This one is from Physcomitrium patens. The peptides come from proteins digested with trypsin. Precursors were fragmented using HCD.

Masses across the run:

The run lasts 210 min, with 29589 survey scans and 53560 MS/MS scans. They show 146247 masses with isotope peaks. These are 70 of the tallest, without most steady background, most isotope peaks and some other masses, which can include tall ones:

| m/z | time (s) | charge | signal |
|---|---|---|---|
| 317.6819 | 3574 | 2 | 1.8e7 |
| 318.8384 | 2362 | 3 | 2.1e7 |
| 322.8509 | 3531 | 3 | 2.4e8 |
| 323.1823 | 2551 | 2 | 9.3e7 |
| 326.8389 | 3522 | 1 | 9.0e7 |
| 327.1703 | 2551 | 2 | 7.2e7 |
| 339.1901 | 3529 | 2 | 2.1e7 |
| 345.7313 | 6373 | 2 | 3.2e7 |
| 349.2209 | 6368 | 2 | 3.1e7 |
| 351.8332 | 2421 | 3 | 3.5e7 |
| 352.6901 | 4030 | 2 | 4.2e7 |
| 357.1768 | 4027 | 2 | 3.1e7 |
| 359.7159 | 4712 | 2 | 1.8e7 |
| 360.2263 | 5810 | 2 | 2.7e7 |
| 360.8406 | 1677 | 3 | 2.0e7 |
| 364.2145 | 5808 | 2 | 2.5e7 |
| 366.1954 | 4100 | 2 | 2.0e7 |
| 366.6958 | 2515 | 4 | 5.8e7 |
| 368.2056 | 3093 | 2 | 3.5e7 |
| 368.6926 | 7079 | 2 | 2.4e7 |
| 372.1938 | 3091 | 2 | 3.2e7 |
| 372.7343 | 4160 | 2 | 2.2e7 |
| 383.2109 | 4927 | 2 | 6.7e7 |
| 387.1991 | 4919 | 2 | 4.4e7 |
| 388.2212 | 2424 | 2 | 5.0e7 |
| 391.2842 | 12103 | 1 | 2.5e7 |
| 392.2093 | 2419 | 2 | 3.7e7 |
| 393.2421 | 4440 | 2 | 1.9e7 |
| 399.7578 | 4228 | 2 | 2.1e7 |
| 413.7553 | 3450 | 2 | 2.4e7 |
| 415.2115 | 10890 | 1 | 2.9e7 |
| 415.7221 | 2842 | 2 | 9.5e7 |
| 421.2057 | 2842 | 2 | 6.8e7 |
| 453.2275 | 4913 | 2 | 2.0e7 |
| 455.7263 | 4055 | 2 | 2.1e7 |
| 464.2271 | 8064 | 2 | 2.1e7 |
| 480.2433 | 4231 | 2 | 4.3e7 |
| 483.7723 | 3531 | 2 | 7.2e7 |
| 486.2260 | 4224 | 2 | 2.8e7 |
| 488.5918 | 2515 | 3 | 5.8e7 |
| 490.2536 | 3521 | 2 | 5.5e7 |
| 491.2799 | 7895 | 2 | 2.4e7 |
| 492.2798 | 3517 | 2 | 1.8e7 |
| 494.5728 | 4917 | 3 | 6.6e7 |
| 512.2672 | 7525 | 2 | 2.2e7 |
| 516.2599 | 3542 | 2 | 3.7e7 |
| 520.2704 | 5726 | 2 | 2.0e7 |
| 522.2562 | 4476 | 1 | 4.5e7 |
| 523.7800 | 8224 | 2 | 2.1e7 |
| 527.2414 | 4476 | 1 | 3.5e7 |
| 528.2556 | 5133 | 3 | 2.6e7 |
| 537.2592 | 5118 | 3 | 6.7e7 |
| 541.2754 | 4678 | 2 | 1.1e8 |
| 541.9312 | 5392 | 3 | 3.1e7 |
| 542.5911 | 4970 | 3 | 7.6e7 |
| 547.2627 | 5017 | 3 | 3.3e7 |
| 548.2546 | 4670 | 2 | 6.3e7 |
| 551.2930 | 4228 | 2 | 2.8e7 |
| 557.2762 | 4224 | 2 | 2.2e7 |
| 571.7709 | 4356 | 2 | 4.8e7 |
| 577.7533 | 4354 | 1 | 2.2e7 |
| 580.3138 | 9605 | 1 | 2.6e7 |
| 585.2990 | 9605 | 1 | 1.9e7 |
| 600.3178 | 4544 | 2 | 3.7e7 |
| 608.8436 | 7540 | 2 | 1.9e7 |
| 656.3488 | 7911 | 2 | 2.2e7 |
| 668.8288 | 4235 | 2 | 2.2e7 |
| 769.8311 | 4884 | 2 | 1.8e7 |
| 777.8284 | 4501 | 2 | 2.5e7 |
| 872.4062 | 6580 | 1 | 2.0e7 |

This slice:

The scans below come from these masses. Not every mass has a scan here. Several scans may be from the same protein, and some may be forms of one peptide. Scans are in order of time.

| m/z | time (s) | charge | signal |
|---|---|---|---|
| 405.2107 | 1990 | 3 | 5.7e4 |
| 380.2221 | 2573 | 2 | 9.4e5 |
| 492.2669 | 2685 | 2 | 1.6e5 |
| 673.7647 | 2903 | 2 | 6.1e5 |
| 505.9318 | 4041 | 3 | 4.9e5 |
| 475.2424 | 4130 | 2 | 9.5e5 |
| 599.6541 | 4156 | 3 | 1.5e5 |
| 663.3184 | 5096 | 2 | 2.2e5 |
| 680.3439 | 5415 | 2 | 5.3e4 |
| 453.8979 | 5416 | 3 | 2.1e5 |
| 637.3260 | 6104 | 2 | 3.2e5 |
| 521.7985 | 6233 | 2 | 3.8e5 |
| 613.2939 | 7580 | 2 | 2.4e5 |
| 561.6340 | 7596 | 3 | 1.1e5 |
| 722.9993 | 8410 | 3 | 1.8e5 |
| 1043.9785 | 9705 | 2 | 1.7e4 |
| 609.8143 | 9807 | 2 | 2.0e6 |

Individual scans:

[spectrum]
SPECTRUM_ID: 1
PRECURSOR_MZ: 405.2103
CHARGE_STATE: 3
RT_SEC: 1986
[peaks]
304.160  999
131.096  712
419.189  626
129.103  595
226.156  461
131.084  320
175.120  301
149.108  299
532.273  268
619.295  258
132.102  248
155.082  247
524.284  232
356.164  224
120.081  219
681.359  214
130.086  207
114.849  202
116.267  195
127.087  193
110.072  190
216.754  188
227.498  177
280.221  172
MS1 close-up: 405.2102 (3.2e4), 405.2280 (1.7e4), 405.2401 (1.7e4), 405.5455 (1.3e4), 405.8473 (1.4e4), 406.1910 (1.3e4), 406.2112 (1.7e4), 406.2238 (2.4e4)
Ions assigned: 175.120 [y1], 304.160 [y2], 419.189 [y3], 532.273 [y4], 619.295 [y5], 226.156 [b2], 524.284 [b5]
Rank 1: KPSPNASIDER (prob. 0.99)

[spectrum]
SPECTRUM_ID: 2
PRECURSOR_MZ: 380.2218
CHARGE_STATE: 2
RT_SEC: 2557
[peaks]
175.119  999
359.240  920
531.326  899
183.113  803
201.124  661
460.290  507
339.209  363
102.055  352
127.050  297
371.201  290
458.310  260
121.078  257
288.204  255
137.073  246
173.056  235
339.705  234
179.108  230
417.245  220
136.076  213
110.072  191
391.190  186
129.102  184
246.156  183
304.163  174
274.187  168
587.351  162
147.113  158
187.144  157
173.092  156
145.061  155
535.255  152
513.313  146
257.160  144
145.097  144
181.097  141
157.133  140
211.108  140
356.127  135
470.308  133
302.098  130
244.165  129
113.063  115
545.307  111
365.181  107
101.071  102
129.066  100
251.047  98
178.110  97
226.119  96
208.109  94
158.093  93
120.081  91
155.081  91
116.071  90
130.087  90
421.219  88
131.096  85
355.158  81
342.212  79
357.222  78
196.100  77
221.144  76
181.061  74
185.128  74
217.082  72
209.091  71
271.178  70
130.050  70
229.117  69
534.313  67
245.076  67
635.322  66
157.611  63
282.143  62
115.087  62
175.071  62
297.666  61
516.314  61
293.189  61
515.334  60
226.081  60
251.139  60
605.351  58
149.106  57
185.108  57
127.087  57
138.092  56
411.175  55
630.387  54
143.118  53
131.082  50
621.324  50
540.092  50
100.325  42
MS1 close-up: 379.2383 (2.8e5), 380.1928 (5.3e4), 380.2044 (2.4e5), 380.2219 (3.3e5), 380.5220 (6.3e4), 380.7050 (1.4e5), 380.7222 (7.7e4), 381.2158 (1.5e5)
Ions assigned: 175.119 [y1], 288.204 [y2], 359.240 [y3], 460.290 [y4], 531.326 [y5], 630.387 [y6], 229.117 [b2], 158.093 [y1-17], 271.178 [y2-17], 342.212 [y3-17], 513.313 [y5-18], 257.160 [y5-18^2], 211.108 [b2-18], 282.143 [b3-18], 102.055 [a1], 201.124 [a2]
Rank 1: EVATAIR (prob. 0.95)

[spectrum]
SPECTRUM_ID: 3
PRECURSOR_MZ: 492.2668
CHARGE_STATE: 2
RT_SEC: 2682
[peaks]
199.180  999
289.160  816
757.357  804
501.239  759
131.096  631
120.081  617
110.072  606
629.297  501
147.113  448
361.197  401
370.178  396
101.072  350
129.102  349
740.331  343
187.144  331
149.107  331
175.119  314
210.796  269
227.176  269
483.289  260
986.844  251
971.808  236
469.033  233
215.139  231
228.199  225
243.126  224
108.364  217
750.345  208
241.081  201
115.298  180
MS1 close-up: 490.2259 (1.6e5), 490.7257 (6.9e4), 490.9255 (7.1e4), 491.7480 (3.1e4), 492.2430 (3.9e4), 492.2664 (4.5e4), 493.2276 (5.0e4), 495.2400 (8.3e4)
Ions assigned: 175.119 [y1], 289.160 [y2], 501.239 [y4], 629.297 [y5], 757.357 [y6], 227.176 [b2], 483.289 [b4], 740.331 [y6-17], 370.178 [y6-18^2], 199.180 [a2], 101.072 [imm Q]
Rank 1: LLQQPDNR (prob. 0.99)

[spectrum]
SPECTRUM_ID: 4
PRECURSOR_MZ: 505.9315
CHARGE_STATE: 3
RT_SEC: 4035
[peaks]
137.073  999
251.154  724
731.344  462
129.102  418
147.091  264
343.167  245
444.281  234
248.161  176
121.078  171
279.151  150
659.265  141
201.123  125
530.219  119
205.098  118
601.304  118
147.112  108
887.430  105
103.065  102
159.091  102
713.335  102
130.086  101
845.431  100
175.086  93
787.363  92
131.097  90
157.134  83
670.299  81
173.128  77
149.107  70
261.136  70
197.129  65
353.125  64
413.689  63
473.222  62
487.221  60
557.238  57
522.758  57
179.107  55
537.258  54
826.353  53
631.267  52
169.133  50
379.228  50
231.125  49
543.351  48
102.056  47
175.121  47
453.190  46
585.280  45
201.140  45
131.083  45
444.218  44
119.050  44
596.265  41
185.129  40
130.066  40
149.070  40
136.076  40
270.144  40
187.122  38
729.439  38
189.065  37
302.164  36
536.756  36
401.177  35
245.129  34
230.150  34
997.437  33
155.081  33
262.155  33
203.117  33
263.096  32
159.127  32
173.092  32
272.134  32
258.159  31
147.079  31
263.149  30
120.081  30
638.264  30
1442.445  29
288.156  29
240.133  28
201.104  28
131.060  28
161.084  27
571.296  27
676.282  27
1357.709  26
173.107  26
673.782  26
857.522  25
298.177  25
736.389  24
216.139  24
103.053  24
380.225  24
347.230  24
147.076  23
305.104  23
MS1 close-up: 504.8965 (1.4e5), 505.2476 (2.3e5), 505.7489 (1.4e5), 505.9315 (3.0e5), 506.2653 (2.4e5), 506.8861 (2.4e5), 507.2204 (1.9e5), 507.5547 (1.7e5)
Ions assigned: 147.112 [y1], 248.161 [y2], 347.230 [y3], 444.281 [y4], 543.351 [y5], 729.439 [y6], 857.522 [y7], 272.134 [b2], 401.177 [b3], 530.219 [b4], 659.265 [b5], 787.363 [b6], 487.221 [b7^2], 536.756 [b8^2], 585.280 [b9^2], 129.102 [y1-18], 130.086 [y1-17], 230.150 [y2-18], 631.267 [a5], 102.056 [imm E], 159.091 [imm W]
Rank 1: RDEEEKWVPVTK (prob. 0.99)

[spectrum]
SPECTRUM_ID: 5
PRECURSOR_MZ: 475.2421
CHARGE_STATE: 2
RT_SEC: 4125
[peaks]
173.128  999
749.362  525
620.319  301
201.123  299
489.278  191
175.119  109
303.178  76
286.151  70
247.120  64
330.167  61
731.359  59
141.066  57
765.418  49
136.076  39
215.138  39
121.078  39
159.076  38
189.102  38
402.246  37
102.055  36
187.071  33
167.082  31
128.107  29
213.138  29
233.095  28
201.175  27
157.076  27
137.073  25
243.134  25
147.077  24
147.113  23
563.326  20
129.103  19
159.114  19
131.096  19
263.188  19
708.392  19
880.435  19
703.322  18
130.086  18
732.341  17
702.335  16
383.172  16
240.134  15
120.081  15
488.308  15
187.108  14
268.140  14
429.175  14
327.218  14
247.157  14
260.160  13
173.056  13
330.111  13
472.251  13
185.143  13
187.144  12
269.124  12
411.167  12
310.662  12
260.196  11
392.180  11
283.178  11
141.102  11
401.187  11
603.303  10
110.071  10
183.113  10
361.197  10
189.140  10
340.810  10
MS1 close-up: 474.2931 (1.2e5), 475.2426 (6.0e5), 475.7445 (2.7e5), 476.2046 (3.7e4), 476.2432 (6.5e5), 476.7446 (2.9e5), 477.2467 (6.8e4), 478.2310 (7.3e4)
Ions assigned: 175.119 [y1], 303.178 [y2], 402.246 [y3], 489.278 [y4], 620.319 [y5], 310.662 [y5^2], 749.362 [y6], 201.123 [b2], 330.167 [b3], 286.151 [y2-17], 472.251 [y4-17], 732.341 [y6-17], 183.113 [b2-18], 173.128 [a2], 159.114 [internal SV-28], 187.108 [internal SV], 215.138 [internal LE-28], 243.134 [internal LE], 102.055 [imm E]
Rank 1: SLEMSVQR (prob. 0.99)

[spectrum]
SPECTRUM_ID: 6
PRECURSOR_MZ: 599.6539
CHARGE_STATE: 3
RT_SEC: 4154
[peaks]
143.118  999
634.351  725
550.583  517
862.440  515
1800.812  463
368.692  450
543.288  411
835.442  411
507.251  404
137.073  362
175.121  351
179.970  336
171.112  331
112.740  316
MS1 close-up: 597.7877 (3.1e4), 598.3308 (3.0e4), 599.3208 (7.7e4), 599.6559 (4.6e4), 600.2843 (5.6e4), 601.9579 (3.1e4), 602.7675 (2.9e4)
Ions assigned: 634.351 [y5], 862.440 [y7], 171.112 [b2], 368.692 [b7^2], 835.442 [b8], 143.118 [a2]
Rank 1: AVQAHQTVVNNPYVQK selected as M+1 (prob. 0.90)

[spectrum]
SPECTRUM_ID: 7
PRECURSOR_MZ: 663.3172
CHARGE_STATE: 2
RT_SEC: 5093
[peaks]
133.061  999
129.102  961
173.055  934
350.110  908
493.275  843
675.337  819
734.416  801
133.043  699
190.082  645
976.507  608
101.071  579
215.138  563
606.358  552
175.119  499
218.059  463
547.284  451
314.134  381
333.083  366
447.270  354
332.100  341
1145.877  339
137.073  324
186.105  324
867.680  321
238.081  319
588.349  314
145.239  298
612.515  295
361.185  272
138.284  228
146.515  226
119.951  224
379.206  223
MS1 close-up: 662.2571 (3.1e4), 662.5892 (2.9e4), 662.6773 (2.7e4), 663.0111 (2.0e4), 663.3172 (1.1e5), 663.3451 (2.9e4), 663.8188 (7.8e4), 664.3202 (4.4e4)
Ions assigned: 133.061 [y1], 190.082 [y2], 350.110 [y3], 493.275 [b4], 606.358 [b5], 734.416 [b6], 976.507 [b9], 173.055 [y2-17], 332.100 [y3-18], 333.083 [y3-17], 588.349 [b5-18], 215.138 [a2], 218.059 [internal C(cam)G], 379.206 [internal HIQ], 101.071 [imm Q], 133.043 [imm C(cam)]
Rank 1: EILHIQGGQC(cam)GN (prob. 0.99)

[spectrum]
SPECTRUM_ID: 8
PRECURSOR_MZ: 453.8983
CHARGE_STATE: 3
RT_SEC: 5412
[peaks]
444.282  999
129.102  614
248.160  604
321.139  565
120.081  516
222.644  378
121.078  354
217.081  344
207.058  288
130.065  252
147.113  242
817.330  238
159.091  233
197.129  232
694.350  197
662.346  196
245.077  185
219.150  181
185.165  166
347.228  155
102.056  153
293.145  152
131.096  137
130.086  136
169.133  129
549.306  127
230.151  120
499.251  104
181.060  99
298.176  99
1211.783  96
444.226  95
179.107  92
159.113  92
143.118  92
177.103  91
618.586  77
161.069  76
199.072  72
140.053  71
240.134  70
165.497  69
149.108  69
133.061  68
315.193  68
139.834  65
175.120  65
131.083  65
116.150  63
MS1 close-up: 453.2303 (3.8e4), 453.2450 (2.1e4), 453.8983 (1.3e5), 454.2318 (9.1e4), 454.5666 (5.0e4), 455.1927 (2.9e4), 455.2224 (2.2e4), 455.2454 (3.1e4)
Relative to scan 4, the neutral mass is about 156.10 Da lighter. Recurring here: scan 4's y1, y2, y3 and y4. Moved by the same mass: that scan's b3 to 245.077 (b2 here).
Ions assigned: 147.113 [y1], 248.160 [y2], 347.228 [y3], 444.282 [y4], 222.644 [y4^2], 245.077 [b2], 817.330 [b6], 129.102 [y1-18], 130.086 [y1-17], 230.151 [y2-18], 549.306 [y9-18^2], 217.081 [a2], 298.176 [internal PVT], 444.226 [internal EKW], 102.056 [imm E], 159.091 [imm W]
Rank 1: DEEEKWVPVTK (prob. 0.99)

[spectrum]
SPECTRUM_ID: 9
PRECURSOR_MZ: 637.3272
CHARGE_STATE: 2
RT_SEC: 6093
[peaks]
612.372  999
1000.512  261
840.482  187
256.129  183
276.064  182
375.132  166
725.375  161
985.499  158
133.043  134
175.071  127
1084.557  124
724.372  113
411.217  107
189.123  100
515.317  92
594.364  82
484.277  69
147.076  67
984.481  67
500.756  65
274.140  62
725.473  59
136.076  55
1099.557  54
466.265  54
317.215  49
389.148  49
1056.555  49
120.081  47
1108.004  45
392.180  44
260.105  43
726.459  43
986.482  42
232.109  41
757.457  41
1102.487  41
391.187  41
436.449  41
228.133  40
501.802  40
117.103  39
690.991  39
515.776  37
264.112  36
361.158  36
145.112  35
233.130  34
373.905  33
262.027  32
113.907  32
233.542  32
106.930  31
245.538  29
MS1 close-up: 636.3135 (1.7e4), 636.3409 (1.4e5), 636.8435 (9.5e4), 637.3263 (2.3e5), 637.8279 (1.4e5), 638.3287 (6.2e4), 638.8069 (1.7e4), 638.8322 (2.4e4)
Ions assigned: 317.215 [y3], 515.317 [y5], 612.372 [y6], 840.482 [y8], 1000.512 [y9], 500.756 [y9^2], 175.071 [b2], 274.140 [b3], 594.364 [y6-18], 256.129 [b3-18], 147.076 [a2], 232.109 [internal VC(cam)-28], 260.105 [internal VC(cam)], 276.064 [internal C(cam)D], 375.132 [internal VC(cam)D], 389.148 [internal C(cam)DI], 466.265 [internal PPTGL], 133.043 [imm C(cam)]
Rank 1: SSVC(cam)DIPPTGLK (prob. 0.99)

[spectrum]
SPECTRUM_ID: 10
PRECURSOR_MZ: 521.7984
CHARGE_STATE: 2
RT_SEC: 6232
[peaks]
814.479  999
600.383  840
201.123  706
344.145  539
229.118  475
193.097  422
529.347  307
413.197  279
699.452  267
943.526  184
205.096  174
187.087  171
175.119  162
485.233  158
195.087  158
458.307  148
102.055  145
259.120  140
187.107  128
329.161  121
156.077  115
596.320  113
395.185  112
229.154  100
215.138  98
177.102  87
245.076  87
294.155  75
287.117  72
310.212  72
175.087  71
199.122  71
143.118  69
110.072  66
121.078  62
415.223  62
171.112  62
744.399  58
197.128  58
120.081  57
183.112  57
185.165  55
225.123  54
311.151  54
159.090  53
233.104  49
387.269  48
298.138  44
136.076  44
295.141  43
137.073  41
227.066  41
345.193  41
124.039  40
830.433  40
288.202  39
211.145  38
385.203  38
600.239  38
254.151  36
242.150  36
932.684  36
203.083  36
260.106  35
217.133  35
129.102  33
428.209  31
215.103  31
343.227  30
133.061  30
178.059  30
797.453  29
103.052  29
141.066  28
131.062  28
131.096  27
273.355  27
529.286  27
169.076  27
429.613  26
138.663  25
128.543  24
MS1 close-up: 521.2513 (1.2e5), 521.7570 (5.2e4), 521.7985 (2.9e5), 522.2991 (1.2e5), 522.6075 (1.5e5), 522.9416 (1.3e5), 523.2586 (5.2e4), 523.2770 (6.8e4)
Ions assigned: 175.119 [y1], 288.202 [y2], 387.269 [y3], 458.307 [y4], 529.347 [y5], 600.383 [y6], 699.452 [y7], 814.479 [y8], 943.526 [y9], 229.118 [b2], 344.145 [b3], 797.453 [y8-17], 201.123 [a2], 143.118 [internal VA-28], 171.112 [internal VA], 187.107 [internal DV-28], 215.103 [internal DV], 227.066 [internal ED-18], 242.150 [internal VAA], 245.076 [internal ED], 102.055 [imm E]
Rank 1: VEDVAAAVIR (prob. 0.99)

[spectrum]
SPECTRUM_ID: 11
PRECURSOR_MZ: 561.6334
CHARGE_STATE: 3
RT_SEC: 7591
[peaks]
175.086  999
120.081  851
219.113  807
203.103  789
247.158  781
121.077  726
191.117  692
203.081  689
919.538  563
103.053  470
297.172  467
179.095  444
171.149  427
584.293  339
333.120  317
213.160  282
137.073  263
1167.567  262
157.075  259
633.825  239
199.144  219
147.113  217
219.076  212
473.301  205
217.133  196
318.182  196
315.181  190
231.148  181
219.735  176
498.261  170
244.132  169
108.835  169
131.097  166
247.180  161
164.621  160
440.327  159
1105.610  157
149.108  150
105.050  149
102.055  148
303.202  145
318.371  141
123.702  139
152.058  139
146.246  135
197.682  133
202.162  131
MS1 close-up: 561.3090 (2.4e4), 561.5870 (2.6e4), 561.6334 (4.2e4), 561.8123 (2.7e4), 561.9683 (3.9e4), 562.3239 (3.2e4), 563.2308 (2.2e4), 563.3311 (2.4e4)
Ions assigned: 147.113 [y1], 303.202 [y3], 473.301 [y5], 498.261 [y10^2], 1167.567 [y12], 584.293 [y12^2], 633.825 [y13^2], 219.113 [b2], 318.182 [b3], 191.117 [a2], 120.081 [imm F]
Rank 1: AFVVVGDNN(deam)GHVGLGVK (prob. 0.80); AFVVVGDN(deam)NGHVGLGVK (prob. 0.15)

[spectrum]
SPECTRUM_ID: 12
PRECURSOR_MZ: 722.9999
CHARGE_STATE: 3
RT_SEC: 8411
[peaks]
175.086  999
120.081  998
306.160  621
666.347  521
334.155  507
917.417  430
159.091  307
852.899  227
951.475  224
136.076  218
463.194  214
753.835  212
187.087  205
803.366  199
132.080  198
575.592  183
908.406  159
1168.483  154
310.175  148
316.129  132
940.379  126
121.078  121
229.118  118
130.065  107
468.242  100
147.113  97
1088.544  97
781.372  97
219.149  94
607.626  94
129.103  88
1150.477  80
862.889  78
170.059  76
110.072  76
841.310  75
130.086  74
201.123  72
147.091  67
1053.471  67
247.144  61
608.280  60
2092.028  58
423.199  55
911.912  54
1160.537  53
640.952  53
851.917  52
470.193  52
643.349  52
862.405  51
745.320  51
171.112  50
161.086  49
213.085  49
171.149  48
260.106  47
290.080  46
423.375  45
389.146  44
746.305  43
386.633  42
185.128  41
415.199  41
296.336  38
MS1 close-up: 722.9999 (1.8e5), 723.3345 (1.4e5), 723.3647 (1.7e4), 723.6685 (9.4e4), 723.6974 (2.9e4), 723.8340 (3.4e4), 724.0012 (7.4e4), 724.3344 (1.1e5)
Ions assigned: 147.113 [y1], 310.175 [y2], 468.242 [y4], 666.347 [y6], 781.372 [y7], 951.475 [y9], 1088.544 [y10], 753.835 [y13^2], 803.366 [y14^2], 852.899 [y15^2], 917.417 [y16^2], 334.155 [b2], 463.194 [b3], 129.103 [y1-18], 130.086 [y1-17], 745.320 [y13-17^2], 908.406 [y16-18^2], 306.160 [a2], 171.112 [internal GI], 201.123 [internal EV-28], 213.085 [internal DP], 229.118 [internal EV], 260.106 [internal VC(cam)], 290.080 [internal C(cam)E], 316.129 [internal WE], 389.146 [internal VC(cam)E], 415.199 [internal WEV], 423.199 [internal HGID], 110.072 [imm H], 120.081 [imm F], 136.076 [imm Y], 159.091 [imm W]
Rank 1: FWEVVC(cam)EEHGIDPTGTYK (prob. 0.99)

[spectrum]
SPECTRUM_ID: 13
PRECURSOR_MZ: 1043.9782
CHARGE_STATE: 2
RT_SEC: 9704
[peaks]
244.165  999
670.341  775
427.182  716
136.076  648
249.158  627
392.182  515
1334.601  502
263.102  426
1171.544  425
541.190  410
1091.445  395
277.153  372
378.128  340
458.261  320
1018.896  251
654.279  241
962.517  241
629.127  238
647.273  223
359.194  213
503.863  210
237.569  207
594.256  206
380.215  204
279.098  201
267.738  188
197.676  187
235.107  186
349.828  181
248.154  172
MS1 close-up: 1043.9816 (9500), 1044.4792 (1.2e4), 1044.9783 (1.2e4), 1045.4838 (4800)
Ions assigned: no ion series assigned
Rank 1: no confident match

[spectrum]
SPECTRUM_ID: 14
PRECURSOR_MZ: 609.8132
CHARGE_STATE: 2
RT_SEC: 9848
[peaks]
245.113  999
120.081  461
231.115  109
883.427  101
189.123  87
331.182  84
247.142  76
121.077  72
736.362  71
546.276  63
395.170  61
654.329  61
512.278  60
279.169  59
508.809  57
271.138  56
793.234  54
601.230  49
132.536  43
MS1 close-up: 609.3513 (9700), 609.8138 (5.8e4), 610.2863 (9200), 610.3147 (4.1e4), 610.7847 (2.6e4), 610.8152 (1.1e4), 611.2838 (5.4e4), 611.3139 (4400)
Ions assigned: 189.123 [y2], 395.170 [b3], 736.362 [b6], 883.427 [b7], 120.081 [imm F]
Rank 1: EHQIVEFFLG (prob. 0.80); other (prob. 0.20)

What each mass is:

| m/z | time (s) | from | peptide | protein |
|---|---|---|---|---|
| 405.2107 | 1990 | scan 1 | KPSPNASIDER | Uncharacterized protein (A0A2K1IM57) |
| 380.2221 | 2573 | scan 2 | EVATAIR | Small ribosomal subunit protein uS5 (A9TNL0) |
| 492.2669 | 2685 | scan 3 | LLQQPDNR | Uncharacterized protein (A0A2K1IM57) |
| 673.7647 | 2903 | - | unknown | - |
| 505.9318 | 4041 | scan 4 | RDEEEKWVPVTK | Small ribosomal subunit protein uS5 (A9TNL0) |
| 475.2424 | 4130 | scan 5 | SLEMSVQR | Uncharacterized protein (A9T2Y3) |
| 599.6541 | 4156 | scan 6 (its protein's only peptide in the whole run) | AVQAHQTVVNNPYVQK selected as M+1 | Uncharacterized protein (A0A2K1KEL5) (rests on one peptide) |
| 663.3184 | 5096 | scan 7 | EILHIQGGQC(cam)GN | Tubulin beta chain (A0A2K1KKE2) |
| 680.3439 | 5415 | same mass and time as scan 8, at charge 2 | DEEEKWVPVTK | Small ribosomal subunit protein uS5 (A9TNL0) |
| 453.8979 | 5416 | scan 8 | DEEEKWVPVTK | Small ribosomal subunit protein uS5 (A9TNL0) |
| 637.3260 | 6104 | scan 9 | SSVC(cam)DIPPTGLK | Tubulin beta chain (A0A2K1KKE2) |
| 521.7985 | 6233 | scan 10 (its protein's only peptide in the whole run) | VEDVAAAVIR | NAD(P)-binding domain-containing protein (A0A2K1IJK8) (rests on one peptide) |
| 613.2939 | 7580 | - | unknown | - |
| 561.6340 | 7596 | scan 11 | AFVVVGDNN(deam)GHVGLGVK (site uncertain) | Small ribosomal subunit protein uS5 (A9TNL0) |
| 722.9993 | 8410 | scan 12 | FWEVVC(cam)EEHGIDPTGTYK | Tubulin beta chain (A0A2K1KKE2) |
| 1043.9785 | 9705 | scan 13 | unknown | - |
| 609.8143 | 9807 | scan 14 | EHQIVEFFLG (uncertain) | Small ribosomal subunit protein uS5 (A9TNL0), if the peptide is right |

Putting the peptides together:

- Scans 1 and 3: 2 peptides of Uncharacterized protein (LOC112275251, A0A2K1IM57). These scans cover residues 7-14 and 92-102 of its 369 residues.
- Scans 2, 4, 8 and 11: 4 peptides of Small ribosomal subunit protein uS5 (LOC112276636, A9TNL0). These scans cover residues 43-54, 115-131 and 135-141 of its 280 residues. Scan 14 may belong here too.
- Scans 7, 9 and 12: 3 peptides of Tubulin beta chain (LOC112282599, A0A2K1KKE2). These scans cover residues 89-100, 106-123 and 437-448 of its 529 residues.